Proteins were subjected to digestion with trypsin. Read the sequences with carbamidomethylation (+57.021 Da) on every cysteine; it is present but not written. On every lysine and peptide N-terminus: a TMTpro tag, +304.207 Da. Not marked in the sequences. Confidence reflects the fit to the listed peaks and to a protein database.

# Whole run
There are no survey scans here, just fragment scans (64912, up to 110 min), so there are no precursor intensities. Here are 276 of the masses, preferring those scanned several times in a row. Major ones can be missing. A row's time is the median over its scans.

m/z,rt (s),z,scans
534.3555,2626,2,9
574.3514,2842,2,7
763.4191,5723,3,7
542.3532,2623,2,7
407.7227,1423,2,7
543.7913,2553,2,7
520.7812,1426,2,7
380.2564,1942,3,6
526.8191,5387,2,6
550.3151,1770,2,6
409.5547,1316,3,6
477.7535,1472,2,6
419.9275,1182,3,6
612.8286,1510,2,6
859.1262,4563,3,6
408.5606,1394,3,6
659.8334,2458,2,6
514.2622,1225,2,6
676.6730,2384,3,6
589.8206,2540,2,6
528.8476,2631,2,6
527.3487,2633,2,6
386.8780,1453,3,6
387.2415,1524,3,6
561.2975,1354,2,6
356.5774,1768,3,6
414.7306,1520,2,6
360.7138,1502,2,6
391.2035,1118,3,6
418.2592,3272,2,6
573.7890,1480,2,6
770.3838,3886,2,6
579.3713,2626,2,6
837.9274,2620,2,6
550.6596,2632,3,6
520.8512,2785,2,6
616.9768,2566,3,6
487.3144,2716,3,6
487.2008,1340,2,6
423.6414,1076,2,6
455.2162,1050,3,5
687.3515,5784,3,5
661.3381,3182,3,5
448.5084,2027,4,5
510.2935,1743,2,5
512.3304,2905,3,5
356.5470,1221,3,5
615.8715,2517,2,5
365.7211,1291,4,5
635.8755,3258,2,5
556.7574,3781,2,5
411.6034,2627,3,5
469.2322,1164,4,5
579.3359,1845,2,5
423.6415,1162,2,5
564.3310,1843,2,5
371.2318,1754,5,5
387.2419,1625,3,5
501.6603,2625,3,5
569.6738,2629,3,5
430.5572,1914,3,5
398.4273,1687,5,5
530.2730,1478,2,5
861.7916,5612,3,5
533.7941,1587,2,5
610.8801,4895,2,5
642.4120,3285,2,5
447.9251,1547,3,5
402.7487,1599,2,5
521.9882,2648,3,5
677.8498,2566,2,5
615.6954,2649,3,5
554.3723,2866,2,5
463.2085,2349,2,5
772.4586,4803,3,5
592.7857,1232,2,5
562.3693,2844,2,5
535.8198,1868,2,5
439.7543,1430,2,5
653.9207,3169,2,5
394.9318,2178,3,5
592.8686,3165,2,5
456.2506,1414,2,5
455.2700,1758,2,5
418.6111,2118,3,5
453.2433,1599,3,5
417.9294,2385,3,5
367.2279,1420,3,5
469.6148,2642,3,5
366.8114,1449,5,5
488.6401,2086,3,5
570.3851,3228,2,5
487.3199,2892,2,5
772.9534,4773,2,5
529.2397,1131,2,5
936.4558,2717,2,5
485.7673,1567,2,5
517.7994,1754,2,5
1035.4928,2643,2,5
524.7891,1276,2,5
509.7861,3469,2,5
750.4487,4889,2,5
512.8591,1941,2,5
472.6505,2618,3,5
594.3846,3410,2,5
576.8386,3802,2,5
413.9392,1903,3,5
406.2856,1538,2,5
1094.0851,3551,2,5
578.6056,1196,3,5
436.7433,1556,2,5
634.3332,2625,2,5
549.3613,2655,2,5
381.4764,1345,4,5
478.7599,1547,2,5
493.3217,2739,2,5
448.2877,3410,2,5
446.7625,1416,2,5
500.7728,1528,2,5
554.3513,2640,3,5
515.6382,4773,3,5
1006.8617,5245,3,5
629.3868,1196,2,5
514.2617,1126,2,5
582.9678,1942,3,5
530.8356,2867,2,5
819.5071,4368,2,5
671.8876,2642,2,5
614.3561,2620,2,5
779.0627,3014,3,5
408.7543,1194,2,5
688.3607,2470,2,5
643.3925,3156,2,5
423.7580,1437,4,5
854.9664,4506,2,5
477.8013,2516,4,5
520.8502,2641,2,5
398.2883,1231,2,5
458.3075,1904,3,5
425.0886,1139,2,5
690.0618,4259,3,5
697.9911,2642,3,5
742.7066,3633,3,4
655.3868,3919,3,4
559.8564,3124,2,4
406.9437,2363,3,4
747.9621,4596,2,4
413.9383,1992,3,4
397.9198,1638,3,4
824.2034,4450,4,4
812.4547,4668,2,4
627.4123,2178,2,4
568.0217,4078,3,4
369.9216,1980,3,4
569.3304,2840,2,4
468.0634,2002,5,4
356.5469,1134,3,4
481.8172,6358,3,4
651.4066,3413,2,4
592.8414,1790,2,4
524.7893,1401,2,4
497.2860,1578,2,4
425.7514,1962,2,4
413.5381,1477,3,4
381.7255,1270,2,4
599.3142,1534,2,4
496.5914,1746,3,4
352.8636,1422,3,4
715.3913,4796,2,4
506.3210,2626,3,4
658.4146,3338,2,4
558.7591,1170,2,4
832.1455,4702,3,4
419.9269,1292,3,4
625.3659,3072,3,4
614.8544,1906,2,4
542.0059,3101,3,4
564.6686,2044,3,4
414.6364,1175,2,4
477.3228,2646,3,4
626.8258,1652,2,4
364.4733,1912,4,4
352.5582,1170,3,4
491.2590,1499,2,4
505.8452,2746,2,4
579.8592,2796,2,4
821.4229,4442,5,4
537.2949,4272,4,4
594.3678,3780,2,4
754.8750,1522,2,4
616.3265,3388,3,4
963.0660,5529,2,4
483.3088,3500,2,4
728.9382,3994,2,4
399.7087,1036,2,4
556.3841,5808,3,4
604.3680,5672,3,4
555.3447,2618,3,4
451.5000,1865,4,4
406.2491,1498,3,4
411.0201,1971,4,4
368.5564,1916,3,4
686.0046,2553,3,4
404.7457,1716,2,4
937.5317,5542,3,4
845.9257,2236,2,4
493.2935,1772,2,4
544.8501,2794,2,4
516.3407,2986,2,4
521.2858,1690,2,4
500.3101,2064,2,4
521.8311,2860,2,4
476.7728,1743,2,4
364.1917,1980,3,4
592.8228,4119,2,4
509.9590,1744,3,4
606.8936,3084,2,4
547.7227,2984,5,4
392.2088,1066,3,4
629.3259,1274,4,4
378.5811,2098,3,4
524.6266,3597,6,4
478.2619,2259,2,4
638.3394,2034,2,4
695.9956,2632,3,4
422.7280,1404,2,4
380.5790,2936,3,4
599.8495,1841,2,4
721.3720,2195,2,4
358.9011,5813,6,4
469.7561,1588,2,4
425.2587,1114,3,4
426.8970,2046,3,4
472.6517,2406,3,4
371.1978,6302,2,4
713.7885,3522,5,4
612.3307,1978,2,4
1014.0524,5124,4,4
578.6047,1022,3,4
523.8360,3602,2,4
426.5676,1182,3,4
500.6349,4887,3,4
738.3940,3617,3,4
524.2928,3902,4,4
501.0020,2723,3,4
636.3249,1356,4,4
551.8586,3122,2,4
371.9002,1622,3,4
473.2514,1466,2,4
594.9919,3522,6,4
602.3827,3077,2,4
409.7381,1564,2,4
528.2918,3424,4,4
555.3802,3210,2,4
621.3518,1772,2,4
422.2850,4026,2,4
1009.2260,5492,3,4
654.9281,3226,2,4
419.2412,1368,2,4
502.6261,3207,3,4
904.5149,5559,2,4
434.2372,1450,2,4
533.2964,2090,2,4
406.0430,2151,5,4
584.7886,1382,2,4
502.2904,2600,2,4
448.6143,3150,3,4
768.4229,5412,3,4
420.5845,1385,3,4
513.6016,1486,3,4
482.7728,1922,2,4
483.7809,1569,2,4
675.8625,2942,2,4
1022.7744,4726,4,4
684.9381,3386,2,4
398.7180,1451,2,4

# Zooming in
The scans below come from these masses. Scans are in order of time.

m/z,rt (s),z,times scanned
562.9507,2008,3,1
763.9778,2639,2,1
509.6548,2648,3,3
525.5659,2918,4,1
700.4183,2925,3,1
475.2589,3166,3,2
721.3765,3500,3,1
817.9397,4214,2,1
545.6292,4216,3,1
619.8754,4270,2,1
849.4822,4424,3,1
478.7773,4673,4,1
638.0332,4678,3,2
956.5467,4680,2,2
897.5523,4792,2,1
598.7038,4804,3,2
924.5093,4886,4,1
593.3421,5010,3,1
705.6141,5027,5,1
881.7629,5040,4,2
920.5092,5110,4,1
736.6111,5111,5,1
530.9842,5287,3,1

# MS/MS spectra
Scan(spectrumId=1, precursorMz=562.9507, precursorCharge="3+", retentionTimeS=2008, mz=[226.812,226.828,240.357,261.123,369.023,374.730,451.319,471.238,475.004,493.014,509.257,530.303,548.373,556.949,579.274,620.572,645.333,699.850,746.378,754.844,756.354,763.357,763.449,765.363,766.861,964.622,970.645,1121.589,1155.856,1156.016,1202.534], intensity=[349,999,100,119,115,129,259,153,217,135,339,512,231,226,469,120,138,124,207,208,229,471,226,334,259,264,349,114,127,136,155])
Putative peptide: YSN(deam)RDTDLQNR (98%)
Peak identities: 471.238 [b5++], 509.257 [y8++], 530.303 [y4+], 556.949 [prec-H2O+++], 579.274 [b7++], 645.333 [y5+], 699.850 [b9++], 746.378 [y6+], 1202.534 [y10-NH3+]

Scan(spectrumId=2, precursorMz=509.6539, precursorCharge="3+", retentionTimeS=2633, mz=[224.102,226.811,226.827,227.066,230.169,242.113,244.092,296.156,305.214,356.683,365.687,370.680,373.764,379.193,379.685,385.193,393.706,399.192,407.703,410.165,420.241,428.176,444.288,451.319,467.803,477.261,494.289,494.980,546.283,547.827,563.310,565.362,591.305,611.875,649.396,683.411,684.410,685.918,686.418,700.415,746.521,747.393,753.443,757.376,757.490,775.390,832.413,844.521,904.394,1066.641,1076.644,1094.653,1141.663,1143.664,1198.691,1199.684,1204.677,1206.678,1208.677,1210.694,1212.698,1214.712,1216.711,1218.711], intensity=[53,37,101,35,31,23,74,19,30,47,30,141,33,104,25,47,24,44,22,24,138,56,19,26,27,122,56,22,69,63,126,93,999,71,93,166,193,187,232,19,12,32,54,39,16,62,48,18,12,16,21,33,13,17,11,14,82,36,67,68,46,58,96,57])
Putative peptide: RLTVSTGGK (90%)
Peak identities: 305.214 [intact tag], 451.319 [y1+], 565.362 [y3+], 753.443 [y5+], 757.490 [b4-NH3+], 844.521 [b5-NH3+], 1066.641 [y8+], 1076.644 [b8+]

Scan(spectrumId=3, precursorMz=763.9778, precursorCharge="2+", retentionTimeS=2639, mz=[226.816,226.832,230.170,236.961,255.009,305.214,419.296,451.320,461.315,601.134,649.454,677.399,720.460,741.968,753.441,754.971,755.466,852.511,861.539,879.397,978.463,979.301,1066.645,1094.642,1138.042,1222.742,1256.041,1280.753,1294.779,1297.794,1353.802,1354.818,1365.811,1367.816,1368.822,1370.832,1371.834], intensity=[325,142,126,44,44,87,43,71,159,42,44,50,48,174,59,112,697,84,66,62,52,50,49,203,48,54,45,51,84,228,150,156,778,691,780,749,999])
Same neutral mass as scan 2, in a different charge state and at about the same time. The peaks in common include that scan's y1+, y5+ and y8+.
Putative peptide: RLTVSTGGK (99%)
Peak identities: 305.214 [intact tag], 451.320 [y1+], 461.315 [b1+], 753.441 [y5+], 754.971 [prec-H2O++], 755.466 [prec-NH3++], 852.511 [y6+], 861.539 [b5+], 1066.645 [y8+]

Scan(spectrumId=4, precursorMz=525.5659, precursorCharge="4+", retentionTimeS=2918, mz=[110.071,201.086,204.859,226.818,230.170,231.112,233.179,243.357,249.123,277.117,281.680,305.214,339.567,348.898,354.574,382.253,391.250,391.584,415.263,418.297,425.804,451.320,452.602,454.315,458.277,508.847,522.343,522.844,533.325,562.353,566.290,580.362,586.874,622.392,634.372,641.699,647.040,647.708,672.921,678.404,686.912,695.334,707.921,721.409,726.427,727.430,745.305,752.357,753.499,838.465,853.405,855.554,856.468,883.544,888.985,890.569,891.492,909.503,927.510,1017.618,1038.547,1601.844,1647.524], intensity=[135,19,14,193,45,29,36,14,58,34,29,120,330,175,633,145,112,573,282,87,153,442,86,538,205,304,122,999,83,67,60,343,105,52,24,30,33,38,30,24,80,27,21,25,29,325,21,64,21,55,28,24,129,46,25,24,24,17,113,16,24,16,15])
Putative peptide: LKGHQAEFEK (99%)
Peak identities: 110.071 [immonium H], 201.086 [AE internal], 249.123 [EF-CO internal], 277.117 [EF internal], 281.680 [y2-H2O++], 305.214 [intact tag], 348.898 [b4+++], 391.584 [b5+++], 415.263 [b6+++], 418.297 [b1+], 425.804 [b2++], 451.320 [y1+], 454.315 [b3++], 458.277 [b7+++], 522.844 [b4++], 562.353 [y2-H2O+], 580.362 [y2+], 586.874 [b5++], 622.392 [b6++], 678.404 [b7-NH3++], 686.912 [b7++], 727.430 [y3+], 838.465 [y4-H2O+], 856.468 [y4+], 909.503 [y5-H2O+], 927.510 [y5+], 1038.547 [y6-NH3+]
Looks chimeric with: IDTSTGEYVER [z=3] - 533.325 [b2+], 566.290 [y4+], 634.372 [b3+], 695.334 [y5+], 721.409 [b4+], 752.357 [y6+], 853.405 [y7+]

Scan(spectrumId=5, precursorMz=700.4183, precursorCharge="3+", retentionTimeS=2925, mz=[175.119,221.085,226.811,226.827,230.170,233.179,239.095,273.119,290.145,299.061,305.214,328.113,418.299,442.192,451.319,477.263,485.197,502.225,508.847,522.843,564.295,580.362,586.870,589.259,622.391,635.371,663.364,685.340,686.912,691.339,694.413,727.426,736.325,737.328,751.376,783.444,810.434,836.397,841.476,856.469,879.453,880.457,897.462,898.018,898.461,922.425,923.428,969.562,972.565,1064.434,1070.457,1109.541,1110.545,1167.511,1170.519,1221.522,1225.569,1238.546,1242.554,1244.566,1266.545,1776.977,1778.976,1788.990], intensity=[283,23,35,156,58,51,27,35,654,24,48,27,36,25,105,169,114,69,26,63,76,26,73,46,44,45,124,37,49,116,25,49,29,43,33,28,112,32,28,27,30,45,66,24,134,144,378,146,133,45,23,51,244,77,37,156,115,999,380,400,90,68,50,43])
Same neutral mass as scan 4, at another charge and at about the same time. Recurring here: scan 4's b4++, b5++, b6++, b7++, y1+, y2+, y3+ and y4+.
Putative peptide: LKGHQAEFEK (90%)
Peak identities: 305.214 [intact tag], 418.299 [b1+], 451.319 [y1+], 522.843 [b4++], 580.362 [y2+], 586.870 [b5++], 622.391 [b6++], 686.912 [b7++], 694.413 [prec-H2O+++], 727.426 [y3+], 841.476 [y9++], 856.469 [y4+]
Looks chimeric with: GDSVFSPDDR [z=2] - 175.119 [y1+], 290.145 [y2+], 477.263 [b2+], 502.225 [y4+], 564.295 [b3+], 589.259 [y5+], 663.364 [b4+], 736.325 [y6+], 810.434 [b5+], 897.462 [b6+], 922.425 [y8+], 1109.541 [b8+]

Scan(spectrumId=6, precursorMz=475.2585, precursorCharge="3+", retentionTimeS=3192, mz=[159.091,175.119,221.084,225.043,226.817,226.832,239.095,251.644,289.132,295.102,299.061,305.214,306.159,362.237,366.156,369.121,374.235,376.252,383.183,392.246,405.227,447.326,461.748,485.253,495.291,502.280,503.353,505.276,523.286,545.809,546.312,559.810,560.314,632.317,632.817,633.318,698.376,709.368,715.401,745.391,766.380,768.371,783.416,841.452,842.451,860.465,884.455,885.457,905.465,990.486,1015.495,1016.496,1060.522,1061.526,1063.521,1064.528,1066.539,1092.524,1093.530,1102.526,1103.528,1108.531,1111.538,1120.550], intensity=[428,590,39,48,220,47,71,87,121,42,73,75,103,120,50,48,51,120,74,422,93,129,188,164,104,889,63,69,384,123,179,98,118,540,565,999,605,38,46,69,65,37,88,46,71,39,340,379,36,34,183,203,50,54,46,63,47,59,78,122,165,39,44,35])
Putative peptide: SMWGRPVMR (99%)
Peak identities: 159.091 [immonium W], 175.119 [y1+], 251.644 [y4++], 289.132 [y2-NH3+], 305.214 [intact tag], 306.159 [y2+], 392.246 [b1+], 405.227 [y3+], 461.748 [b5++], 485.253 [y4-NH3+], 495.291 [a2+], 502.280 [y4+], 505.276 [b2-H2O+], 523.286 [b2+], 559.810 [b7++], 560.314 [b7++ iso1], 698.376 [y6-NH3+], 709.368 [b3+], 715.401 [y6+], 766.380 [b4+], 884.455 [y7-NH3+], 885.457 [y7-NH3+ iso1], 905.465 [b5-NH3+], 1015.495 [y8-NH3+], 1016.496 [y8-NH3+ iso1]

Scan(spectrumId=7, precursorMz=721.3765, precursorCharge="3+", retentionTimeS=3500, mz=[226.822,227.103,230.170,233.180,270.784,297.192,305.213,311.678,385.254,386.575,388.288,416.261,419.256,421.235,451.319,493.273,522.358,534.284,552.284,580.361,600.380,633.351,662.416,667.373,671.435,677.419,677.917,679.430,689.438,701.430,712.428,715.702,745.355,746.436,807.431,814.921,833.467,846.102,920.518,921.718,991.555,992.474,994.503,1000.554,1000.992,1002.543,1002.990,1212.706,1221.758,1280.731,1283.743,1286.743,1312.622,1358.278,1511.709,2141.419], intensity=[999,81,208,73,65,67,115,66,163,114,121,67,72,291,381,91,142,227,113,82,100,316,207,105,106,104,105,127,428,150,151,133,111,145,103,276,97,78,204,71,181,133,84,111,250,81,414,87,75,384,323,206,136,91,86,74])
Putative peptide: NDVISPEFDENGRPLR (99%)
Peak identities: 305.213 [intact tag], 385.254 [y3+], 419.256 [b1+], 421.235 [y7++], 534.284 [b2+], 552.284 [y9++], 633.351 [b3+], 715.702 [prec-NH3+++], 746.436 [b4+], 814.921 [y14++], 833.467 [b5+], 994.503 [b15++], 1312.622 [y11-NH3+]

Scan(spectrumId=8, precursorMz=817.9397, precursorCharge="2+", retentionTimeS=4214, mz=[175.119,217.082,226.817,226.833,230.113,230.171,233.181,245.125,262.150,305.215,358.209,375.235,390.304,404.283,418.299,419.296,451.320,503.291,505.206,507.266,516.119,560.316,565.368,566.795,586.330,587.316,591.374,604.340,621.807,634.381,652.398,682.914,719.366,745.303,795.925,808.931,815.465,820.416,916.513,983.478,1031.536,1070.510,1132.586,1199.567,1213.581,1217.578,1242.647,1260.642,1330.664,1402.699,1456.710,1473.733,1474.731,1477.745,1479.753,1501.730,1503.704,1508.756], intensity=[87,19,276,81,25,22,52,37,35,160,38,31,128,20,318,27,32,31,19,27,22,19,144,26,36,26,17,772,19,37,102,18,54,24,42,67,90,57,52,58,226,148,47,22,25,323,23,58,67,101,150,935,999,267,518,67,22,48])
Putative peptide: LFSYTDTQISR (99%)
Peak identities: 175.119 [y1+], 217.082 [TD internal], 230.113 [TQ internal], 245.125 [y2-NH3+], 262.150 [y2+], 305.215 [intact tag], 358.209 [y3-NH3+], 375.235 [y3+], 390.304 [a1+], 418.299 [b1+], 503.291 [y4+], 565.368 [b2+], 586.330 [y5-H2O+], 587.316 [y5-NH3+], 604.340 [y5+], 634.381 [b3-H2O+], 652.398 [b3+], 719.366 [y6+], 808.931 [prec-H2O++], 815.465 [b4+], 820.416 [y7+], 916.513 [b5+], 983.478 [y8+], 1031.536 [b6+], 1070.510 [y9+], 1132.586 [b7+], 1199.567 [y10-H2O+], 1217.578 [y10+], 1260.642 [b8+]

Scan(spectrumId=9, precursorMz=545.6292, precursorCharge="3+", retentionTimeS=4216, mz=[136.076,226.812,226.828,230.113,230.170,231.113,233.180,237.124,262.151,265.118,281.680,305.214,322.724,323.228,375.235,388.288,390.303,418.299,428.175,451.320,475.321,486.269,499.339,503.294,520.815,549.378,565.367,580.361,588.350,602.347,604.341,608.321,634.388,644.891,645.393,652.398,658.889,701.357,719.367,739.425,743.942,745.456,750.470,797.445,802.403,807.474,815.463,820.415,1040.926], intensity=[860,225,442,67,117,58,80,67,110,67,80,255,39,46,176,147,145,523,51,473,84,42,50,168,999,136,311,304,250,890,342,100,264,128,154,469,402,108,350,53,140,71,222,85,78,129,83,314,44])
Same neutral mass as scan 8, in a different charge state and at about the same time. The peaks in common include that scan's b3+, b4+, y2+, y3+, y4+, y5+, y6+ and y7+.
Putative peptide: LFSYTDTQISR (99%)
Peak identities: 136.076 [immonium Y], 230.113 [TQ internal], 237.124 [YT-CO internal], 262.151 [y2+], 265.118 [YT internal], 305.214 [intact tag], 375.235 [y3+], 390.303 [a1+], 418.299 [b1+], 486.269 [y4-NH3+], 503.294 [y4+], 565.367 [b2+], 604.341 [y5+], 634.388 [b3-H2O+], 652.398 [b3+], 701.357 [y6-H2O+], 719.367 [y6+], 797.445 [b4-H2O+], 802.403 [y7-H2O+], 815.463 [b4+], 820.415 [y7+]

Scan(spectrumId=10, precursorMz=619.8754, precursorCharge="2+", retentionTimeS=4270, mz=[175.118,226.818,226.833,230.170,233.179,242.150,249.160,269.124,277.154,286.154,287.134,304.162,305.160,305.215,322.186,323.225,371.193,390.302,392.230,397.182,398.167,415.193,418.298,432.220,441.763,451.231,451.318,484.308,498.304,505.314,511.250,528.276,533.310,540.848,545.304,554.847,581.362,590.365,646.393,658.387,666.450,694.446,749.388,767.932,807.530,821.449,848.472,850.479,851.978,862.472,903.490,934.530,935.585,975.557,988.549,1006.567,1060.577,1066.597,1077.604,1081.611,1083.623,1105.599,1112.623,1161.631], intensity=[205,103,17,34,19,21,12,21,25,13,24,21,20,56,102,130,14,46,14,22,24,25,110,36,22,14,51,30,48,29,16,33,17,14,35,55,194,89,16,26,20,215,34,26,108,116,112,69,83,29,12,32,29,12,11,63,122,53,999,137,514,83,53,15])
Putative peptide: LYILQER (99%)
Peak identities: 175.118 [y1+], 286.154 [y2-H2O+], 287.134 [y2-NH3+], 304.162 [y2+], 305.215 [intact tag], 371.193 [LQE internal], 390.302 [a1+], 415.193 [y3-NH3+], 418.298 [b1+], 432.220 [y3+], 528.276 [y4-NH3+], 545.304 [y4+], 581.362 [b2+], 658.387 [y5+], 666.450 [a3+], 694.446 [b3+], 807.530 [b4+], 821.449 [y6+], 935.585 [b5+]

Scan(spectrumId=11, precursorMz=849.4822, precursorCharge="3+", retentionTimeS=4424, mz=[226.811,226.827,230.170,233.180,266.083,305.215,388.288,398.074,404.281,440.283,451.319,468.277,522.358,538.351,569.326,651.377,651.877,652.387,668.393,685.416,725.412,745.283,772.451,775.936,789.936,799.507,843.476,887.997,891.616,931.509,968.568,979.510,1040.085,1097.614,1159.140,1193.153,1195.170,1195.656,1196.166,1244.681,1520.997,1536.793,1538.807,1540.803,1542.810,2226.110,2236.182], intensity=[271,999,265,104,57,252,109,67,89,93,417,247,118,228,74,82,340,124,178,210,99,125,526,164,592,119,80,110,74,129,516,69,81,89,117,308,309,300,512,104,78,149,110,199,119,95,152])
Putative peptide: YTVSKDFEPVSFSK (99%)
Peak identities: 305.215 [intact tag], 440.283 [a1+], 451.319 [y1+], 468.277 [b1+], 538.351 [y2+], 569.326 [b2+], 651.877 [b6++], 668.393 [b3+], 685.416 [y3+], 725.412 [b7++], 772.451 [y4+], 789.936 [b8++], 843.476 [prec-H2O+++], 887.997 [b10++], 931.509 [b11++], 968.568 [y6+], 1040.085 [y13++], 1097.614 [y7+], 1244.681 [y8+]

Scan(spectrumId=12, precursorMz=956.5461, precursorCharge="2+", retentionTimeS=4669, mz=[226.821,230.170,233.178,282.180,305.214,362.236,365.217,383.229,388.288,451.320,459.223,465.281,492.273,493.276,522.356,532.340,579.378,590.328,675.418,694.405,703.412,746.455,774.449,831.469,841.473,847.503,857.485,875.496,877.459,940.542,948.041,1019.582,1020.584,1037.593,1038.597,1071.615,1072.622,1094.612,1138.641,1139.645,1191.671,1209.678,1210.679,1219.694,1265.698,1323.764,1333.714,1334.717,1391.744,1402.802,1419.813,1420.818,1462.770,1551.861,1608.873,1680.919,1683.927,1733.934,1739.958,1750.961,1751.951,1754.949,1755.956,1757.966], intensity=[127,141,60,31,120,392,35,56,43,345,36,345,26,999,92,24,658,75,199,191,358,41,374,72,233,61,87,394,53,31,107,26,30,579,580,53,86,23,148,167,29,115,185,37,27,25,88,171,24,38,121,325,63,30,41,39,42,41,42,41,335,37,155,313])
Putative peptide: GMPIATPVFDGAK (99%)
Peak identities: 282.180 [PIA internal], 305.214 [intact tag], 362.236 [b1+], 383.229 [PIAT internal], 451.320 [y1+], 459.223 [PVFD internal], 465.281 [a2+], 493.276 [b2+], 522.356 [y2+], 579.378 [y3+], 590.328 [b3+], 675.418 [a4+], 694.405 [y4+], 703.412 [b4+], 746.455 [a5+], 774.449 [b5+], 841.473 [y5+], 847.503 [a6+], 857.485 [b6-H2O+], 875.496 [b6+], 940.542 [y6+], 1019.582 [y7-H2O+], 1020.584 [y7-H2O+ iso1], 1037.593 [y7+], 1038.597 [y7+ iso1], 1071.615 [b8+], 1138.641 [y8+], 1139.645 [y8+ iso1], 1191.671 [y9-H2O+], 1209.678 [y9+], 1333.714 [b10+], 1419.813 [y11+]

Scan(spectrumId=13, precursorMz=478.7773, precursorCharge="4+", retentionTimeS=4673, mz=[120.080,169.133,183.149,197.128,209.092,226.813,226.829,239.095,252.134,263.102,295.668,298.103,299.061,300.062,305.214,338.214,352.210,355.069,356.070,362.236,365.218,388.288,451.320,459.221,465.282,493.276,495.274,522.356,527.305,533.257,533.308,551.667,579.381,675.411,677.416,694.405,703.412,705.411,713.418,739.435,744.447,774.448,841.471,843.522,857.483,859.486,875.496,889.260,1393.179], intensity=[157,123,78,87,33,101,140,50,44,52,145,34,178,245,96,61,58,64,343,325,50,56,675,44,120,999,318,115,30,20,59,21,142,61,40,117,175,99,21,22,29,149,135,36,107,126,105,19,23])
The same neutral mass as scan 12, at another charge and at about the same time. Recurring here: scan 12's b4+, b5+, b6+, y1+, y2+, y3+, y4+ and y5+.
Putative peptide: GMPIATPVFDGAK (99%)
Peak identities: 120.080 [immonium F], 169.133 [PV-CO internal], 197.128 [PV internal], 263.102 [FD internal], 305.214 [intact tag], 362.236 [b1+], 451.320 [y1+], 459.221 [PVFD internal], 465.282 [a2+], 493.276 [b2+], 522.356 [y2+], 579.381 [y3+], 694.405 [y4+], 703.412 [b4+], 774.448 [b5+], 841.471 [y5+], 857.483 [b6-H2O+], 875.496 [b6+]

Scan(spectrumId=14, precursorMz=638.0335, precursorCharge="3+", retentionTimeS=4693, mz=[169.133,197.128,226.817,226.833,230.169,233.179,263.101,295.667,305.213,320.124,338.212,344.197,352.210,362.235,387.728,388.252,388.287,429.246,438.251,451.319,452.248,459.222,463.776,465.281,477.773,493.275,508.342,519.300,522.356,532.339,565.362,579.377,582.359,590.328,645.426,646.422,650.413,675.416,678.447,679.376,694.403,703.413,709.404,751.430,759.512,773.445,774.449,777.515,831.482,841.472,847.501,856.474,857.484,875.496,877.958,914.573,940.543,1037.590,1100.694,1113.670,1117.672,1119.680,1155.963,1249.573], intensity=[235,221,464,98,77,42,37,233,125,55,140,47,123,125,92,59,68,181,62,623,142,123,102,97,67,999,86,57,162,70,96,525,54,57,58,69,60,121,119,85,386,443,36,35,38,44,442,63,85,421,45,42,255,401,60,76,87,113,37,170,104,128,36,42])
Same neutral mass as scan 12, at another charge and at about the same time. Shared peaks include that scan's b6+, y1+, y2+, y3+, y4+, y5+, y6+ and y7+.
Putative peptide: GMPIATPVFDGAK (99%)
Peak identities: 169.133 [PV-CO internal], 197.128 [PV internal], 263.101 [FD internal], 305.213 [intact tag], 320.124 [FDG internal], 344.197 [PVF internal], 362.235 [b1+], 451.319 [y1+], 459.222 [PVFD internal], 465.281 [a2+], 493.275 [b2+], 519.300 [y7++], 522.356 [y2+], 579.377 [y3+], 590.328 [b3+], 675.416 [a4+], 694.403 [y4+], 703.413 [b4+], 774.449 [b5+], 841.472 [y5+], 847.501 [a6+], 857.484 [b6-H2O+], 875.496 [b6+], 940.543 [y6+], 1037.590 [y7+]

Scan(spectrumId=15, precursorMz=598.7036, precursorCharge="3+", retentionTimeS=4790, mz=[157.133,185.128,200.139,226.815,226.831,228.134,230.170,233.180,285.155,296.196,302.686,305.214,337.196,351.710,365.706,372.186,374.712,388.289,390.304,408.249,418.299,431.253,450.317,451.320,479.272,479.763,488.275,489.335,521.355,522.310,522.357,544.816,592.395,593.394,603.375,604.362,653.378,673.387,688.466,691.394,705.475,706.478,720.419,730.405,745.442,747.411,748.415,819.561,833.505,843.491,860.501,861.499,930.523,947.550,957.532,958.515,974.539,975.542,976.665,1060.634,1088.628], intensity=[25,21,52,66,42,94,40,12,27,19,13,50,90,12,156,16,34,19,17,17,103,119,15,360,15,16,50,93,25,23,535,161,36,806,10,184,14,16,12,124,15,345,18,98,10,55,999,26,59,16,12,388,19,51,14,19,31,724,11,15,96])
Putative peptide: LADSGLNIIAAK (99%)
Peak identities: 157.133 [IA-CO internal], 185.128 [IA internal], 200.139 [LN-CO internal], 228.134 [LN internal], 285.155 [GLN internal], 305.214 [intact tag], 372.186 [SGLN internal], 390.304 [a1+], 418.299 [b1+], 451.320 [y1+], 489.335 [b2+], 522.357 [y2+], 593.394 [y3+], 604.362 [b3+], 673.387 [b4-H2O+], 688.466 [y4-H2O+], 691.394 [b4+], 706.478 [y4+], 720.419 [a5+], 730.405 [b5-H2O+], 748.415 [b5+], 819.561 [y5+], 833.505 [a6+], 843.491 [b6-H2O+], 861.499 [b6+], 947.550 [a7+], 957.532 [b7-H2O+], 958.515 [b7-NH3+], 975.542 [b7+], 1060.634 [a8+], 1088.628 [b8+]

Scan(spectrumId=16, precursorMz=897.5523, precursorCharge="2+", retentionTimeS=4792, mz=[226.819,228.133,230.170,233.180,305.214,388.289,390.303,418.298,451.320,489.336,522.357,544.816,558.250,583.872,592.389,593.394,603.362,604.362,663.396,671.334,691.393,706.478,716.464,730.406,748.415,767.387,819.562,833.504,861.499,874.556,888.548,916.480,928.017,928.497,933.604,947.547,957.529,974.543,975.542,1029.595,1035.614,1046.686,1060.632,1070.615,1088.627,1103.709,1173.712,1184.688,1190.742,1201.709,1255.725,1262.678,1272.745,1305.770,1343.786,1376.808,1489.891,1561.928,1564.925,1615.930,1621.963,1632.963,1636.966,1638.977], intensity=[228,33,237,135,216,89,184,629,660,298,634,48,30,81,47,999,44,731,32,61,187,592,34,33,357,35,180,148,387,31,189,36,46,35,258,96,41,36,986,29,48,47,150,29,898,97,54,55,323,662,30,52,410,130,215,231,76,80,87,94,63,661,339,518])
Same neutral mass as scan 15, at another charge and at about the same time. Recurring here: that scan's b6+, b7+, b8+, y1+, y2+, y3+, y4+ and y5+.
Putative peptide: LADSGLNIIAAK (99%)
Peak identities: 228.133 [LN internal], 305.214 [intact tag], 390.303 [a1+], 418.298 [b1+], 451.320 [y1+], 489.336 [b2+], 522.357 [y2+], 593.394 [y3+], 604.362 [b3+], 663.396 [a4+], 691.393 [b4+], 706.478 [y4+], 730.406 [b5-H2O+], 748.415 [b5+], 819.562 [y5+], 833.504 [a6+], 861.499 [b6+], 888.548 [prec-H2O++], 933.604 [y6+], 947.547 [a7+], 957.529 [b7-H2O+], 975.542 [b7+], 1046.686 [y7+], 1060.632 [a8+], 1070.615 [b8-H2O+], 1088.627 [b8+], 1103.709 [y8+], 1173.712 [y9-NH3+], 1184.688 [b9-NH3+], 1190.742 [y9+], 1201.709 [b9+], 1255.725 [b10-NH3+], 1272.745 [b10+], 1305.770 [y10+], 1343.786 [b11+], 1376.808 [y11+]

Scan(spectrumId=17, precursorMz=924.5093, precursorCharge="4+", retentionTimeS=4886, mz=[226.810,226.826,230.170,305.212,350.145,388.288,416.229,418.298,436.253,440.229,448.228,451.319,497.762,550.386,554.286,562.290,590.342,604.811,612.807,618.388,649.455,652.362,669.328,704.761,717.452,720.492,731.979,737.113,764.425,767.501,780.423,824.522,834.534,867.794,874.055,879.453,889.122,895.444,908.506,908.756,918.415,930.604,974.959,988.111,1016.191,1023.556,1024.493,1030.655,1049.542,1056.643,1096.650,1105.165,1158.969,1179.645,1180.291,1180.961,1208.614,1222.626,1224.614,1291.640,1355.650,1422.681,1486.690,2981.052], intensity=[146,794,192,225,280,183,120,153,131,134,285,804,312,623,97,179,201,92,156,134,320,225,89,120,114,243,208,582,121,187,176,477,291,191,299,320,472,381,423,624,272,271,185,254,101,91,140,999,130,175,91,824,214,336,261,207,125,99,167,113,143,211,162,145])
Putative peptide: M(ox)SLQDVETMMPHDLVNAKPVNAVVK (95%)
Peak identities: 305.212 [intact tag], 350.145 [PHD internal], 451.319 [y1+], 550.386 [y2+], 618.388 [NAK internal], 649.455 [y3+], 652.362 [b3+], 704.761 [y14+++], 717.452 [VNAK internal], 720.492 [y4+], 731.979 [y8++], 737.113 [y15+++], 767.501 [y9++], 780.423 [b4+], 824.522 [y10++], 834.534 [y5+], 874.055 [y11++], 889.122 [b18+++], 895.444 [b5+], 908.506 [prec-CH4SO++++], 908.756 [prec-CH4SO++++ iso1], 918.415 [b13++], 930.604 [y12++], 974.959 [b14++], 988.111 [y13++], 1016.191 [b22+++], 1024.493 [b15++], 1030.655 [y7+], 1056.643 [y14++], 1096.650 [y15-NH3++], 1105.165 [y15++], 1224.614 [b8+], 1291.640 [b9-CH4SO+], 1355.650 [b9+], 1422.681 [b10-CH4SO+], 1486.690 [b10+]

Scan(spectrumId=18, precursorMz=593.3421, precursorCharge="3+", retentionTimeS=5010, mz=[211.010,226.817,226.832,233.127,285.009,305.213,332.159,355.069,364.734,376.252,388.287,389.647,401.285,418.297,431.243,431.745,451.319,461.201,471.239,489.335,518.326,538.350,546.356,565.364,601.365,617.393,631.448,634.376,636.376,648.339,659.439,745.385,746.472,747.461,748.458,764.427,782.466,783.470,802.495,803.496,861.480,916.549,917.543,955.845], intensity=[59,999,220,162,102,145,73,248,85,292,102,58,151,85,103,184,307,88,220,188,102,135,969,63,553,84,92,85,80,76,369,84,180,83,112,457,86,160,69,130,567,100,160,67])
Putative peptide: ALGLSGNPYAELLR (99%)
Peak identities: 305.213 [intact tag], 332.159 [PYA internal], 376.252 [b1+], 401.285 [y3+], 431.243 [y7++], 461.201 [PYAE internal], 489.335 [b2+], 546.356 [b3+], 601.365 [y5+], 631.448 [a4+], 659.439 [b4+], 746.472 [b5+], 764.427 [y6+], 803.496 [b6+], 861.480 [y7+], 917.543 [b7+]

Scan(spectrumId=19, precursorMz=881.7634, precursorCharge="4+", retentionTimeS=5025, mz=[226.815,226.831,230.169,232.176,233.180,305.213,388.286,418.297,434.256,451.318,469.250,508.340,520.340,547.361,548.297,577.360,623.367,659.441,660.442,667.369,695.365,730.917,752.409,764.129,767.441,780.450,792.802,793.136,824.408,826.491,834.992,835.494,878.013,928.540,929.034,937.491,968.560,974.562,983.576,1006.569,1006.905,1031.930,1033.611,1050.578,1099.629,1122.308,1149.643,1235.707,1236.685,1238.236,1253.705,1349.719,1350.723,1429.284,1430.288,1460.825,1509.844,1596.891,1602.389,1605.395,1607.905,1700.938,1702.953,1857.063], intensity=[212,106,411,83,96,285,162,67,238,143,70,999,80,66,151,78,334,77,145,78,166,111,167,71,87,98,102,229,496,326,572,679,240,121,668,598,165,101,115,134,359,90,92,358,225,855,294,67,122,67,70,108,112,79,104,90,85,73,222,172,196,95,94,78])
Putative peptide: ENFELLVSKPTVVFKEENGK (90%)
Peak identities: 305.213 [intact tag], 434.256 [b1+], 451.318 [y1+], 508.340 [y2+], 548.297 [b2+], 667.369 [a3+], 695.365 [b3+], 824.408 [b4+], 834.992 [b9++], 835.494 [b9++ iso1], 928.540 [y11++], 937.491 [b5+], 974.562 [b12-H2O++], 983.576 [b12++], 1050.578 [b6+], 1149.643 [b7+], 1236.685 [b8+]

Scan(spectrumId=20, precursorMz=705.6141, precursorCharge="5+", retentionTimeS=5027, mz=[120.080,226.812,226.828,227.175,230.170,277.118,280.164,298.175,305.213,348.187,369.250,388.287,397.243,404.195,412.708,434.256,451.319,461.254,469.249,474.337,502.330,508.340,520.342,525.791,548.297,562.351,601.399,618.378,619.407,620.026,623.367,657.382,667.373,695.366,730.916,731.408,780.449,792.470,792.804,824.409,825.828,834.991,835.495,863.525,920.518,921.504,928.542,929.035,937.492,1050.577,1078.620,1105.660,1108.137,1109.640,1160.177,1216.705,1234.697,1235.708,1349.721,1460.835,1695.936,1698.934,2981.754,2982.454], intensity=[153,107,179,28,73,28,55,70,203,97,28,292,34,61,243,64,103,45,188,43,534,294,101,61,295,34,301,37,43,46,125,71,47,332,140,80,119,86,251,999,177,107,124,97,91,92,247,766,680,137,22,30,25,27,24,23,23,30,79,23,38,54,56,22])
The same neutral mass as scan 19, at another charge and at about the same time. Shared peaks include scan 19's b3+, b4+, b5+, b6+, b9++, y1+, y2+ and y11++.
Putative peptide: ENFELLVSKPTVVFKEENGK (99%)
Peak identities: 120.080 [immonium F], 280.164 [PTV-H2O internal], 298.175 [PTV internal], 305.213 [intact tag], 397.243 [PTVV internal], 434.256 [b1+], 451.319 [y1+], 508.340 [y2+], 548.297 [b2+], 601.399 [VSK-H2O internal], 619.407 [VSK internal], 667.373 [a3+], 695.366 [b3+], 792.470 [y13+++], 824.409 [b4+], 834.991 [b9++], 835.495 [b9++ iso1], 928.542 [y11++], 937.492 [b5+], 1050.577 [b6+]

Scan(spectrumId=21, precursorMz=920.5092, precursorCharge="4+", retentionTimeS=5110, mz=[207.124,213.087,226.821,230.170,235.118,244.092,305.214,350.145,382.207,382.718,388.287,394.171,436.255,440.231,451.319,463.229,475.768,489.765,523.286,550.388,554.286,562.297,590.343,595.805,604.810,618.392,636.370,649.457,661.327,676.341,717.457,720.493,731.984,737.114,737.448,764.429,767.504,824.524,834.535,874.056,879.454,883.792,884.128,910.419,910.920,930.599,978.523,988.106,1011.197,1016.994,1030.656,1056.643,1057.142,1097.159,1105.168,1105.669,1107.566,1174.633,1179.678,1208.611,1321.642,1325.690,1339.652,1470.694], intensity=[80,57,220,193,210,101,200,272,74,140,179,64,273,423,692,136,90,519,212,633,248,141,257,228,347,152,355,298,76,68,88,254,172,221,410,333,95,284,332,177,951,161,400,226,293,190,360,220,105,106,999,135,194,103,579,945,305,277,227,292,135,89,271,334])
Relative to scan 17, this peptide measures about 16.00 Da lighter. Shared peaks include that scan's y9++, y10++, y11++, y12++, y13++, y14++, y15++ and y15+++. Shifted by that mass: that scan's b3+ to 636.370, b4+ to 764.429, b5+ to 879.454, b8+ to 1208.611, b9+ to 1339.652.
Putative peptide: MSLQDVETMMPHDLVNAKPVNAVVK (99%)
Peak identities: 207.124 [PH-CO internal], 235.118 [PH internal], 244.092 [QD internal], 305.214 [intact tag], 350.145 [PHD internal], 382.207 [PVNA internal], 436.255 [b1+], 451.319 [y1+], 463.229 [PHDL internal], 523.286 [b2+], 550.388 [y2+], 562.297 [PHDLV internal], 618.392 [NAK internal], 636.370 [b3+], 649.457 [y3+], 676.341 [PHDLVN internal], 717.457 [VNAK internal], 720.493 [y4+], 731.984 [y8++], 737.114 [y15+++], 737.448 [y15+++ iso1], 764.429 [b4+], 767.504 [y9++], 824.524 [y10++], 834.535 [y5+], 874.056 [y11++], 879.454 [b5+], 883.792 [b18+++], 884.128 [b18+++ iso1], 910.419 [b13++], 910.920 [b13++ iso1], 930.599 [y12++], 978.523 [b6+], 988.106 [y13++], 1030.656 [y7+], 1056.643 [y14++], 1057.142 [y14++ iso1], 1105.168 [y15++], 1105.669 [y15++ iso1], 1107.566 [b7+], 1208.611 [b8+], 1321.642 [b9-H2O+], 1339.652 [b9+], 1470.694 [b10+]

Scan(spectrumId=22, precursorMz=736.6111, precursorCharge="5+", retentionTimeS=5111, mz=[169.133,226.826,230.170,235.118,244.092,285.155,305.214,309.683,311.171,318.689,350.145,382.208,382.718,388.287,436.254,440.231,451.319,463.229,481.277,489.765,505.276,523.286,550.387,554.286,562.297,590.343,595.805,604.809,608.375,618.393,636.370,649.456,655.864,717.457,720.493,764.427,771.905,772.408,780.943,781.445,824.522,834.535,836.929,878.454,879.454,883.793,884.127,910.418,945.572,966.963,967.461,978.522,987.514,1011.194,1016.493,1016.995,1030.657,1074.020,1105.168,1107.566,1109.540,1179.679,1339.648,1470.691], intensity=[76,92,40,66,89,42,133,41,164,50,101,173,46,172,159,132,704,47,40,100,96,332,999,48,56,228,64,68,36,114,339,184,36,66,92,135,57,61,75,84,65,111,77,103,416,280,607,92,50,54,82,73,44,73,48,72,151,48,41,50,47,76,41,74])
The same neutral mass as scan 21, in a different charge state and at about the same time. Recurring here: that scan's y1+, y2+, y3+, y4+, y5+, y7+, y10++ and y15++.
Putative peptide: MSLQDVETMMPHDLVNAKPVNAVVK (99%)
Peak identities: 235.118 [PH internal], 244.092 [QD internal], 285.155 [VNA internal], 305.214 [intact tag], 311.171 [PVN internal], 350.145 [PHD internal], 382.208 [PVNA internal], 436.254 [b1+], 451.319 [y1+], 463.229 [PHDL internal], 481.277 [PVNAV internal], 505.276 [b2-H2O+], 523.286 [b2+], 550.387 [y2+], 562.297 [PHDLV internal], 608.375 [a3+], 636.370 [b3+], 649.456 [y3+], 717.457 [VNAK internal], 720.493 [y4+], 764.427 [b4+], 824.522 [y10++], 834.535 [y5+], 879.454 [b5+], 883.793 [b18+++], 884.127 [b18+++ iso1], 910.418 [b13++], 966.963 [b14++], 967.461 [b14++ iso1], 978.522 [b6+], 1016.493 [b15++], 1016.995 [b15++ iso1], 1030.657 [y7+], 1105.168 [y15++], 1107.566 [b7+], 1339.648 [b9+], 1470.691 [b10+]

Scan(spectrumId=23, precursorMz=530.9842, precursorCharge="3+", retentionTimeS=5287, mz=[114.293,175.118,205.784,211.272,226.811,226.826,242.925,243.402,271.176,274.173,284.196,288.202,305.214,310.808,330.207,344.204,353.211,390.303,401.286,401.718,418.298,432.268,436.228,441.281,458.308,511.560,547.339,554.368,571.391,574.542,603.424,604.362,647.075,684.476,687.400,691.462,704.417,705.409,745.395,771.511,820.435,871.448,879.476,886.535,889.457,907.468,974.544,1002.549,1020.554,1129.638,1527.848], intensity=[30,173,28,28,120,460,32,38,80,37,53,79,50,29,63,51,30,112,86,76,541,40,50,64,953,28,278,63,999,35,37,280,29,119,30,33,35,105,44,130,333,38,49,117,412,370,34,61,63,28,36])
Putative peptide: IEGTDSILGLLR (99%)
Peak identities: 175.118 [y1+], 271.176 [y2-NH3+], 284.196 [ILG internal], 288.202 [y2+], 305.214 [intact tag], 390.303 [a1+], 401.286 [y3+], 418.298 [b1+], 441.281 [y4-NH3+], 458.308 [y4+], 547.339 [b2+], 554.368 [y5-NH3+], 571.391 [y5+], 604.362 [b3+], 684.476 [y6+], 687.400 [b4-H2O+], 705.409 [b4+], 771.511 [y7+], 820.435 [b5+], 879.476 [a6+], 886.535 [y8+], 889.457 [b6-H2O+], 907.468 [b6+], 1002.549 [b7-H2O+], 1020.554 [b7+]

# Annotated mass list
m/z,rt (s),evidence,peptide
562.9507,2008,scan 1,YSN(deam)RDTDLQNR
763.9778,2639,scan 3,RLTVSTGGK
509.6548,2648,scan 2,RLTVSTGGK
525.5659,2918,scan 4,LKGHQAEFEK
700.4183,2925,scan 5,LKGHQAEFEK
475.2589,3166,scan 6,SMWGRPVMR
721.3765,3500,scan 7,NDVISPEFDENGRPLR
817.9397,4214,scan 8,LFSYTDTQISR
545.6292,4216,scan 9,LFSYTDTQISR
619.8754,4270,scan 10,LYILQER
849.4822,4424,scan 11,YTVSKDFEPVSFSK
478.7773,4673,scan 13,GMPIATPVFDGAK
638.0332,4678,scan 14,GMPIATPVFDGAK
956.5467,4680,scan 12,GMPIATPVFDGAK
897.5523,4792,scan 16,LADSGLNIIAAK
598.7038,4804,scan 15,LADSGLNIIAAK
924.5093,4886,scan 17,M(ox)SLQDVETMMPHDLVNAKPVNAVVK
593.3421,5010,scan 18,ALGLSGNPYAELLR
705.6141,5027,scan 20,ENFELLVSKPTVVFKEENGK
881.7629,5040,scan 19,ENFELLVSKPTVVFKEENGK
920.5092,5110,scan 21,MSLQDVETMMPHDLVNAKPVNAVVK
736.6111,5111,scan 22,MSLQDVETMMPHDLVNAKPVNAVVK
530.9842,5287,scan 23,IEGTDSILGLLR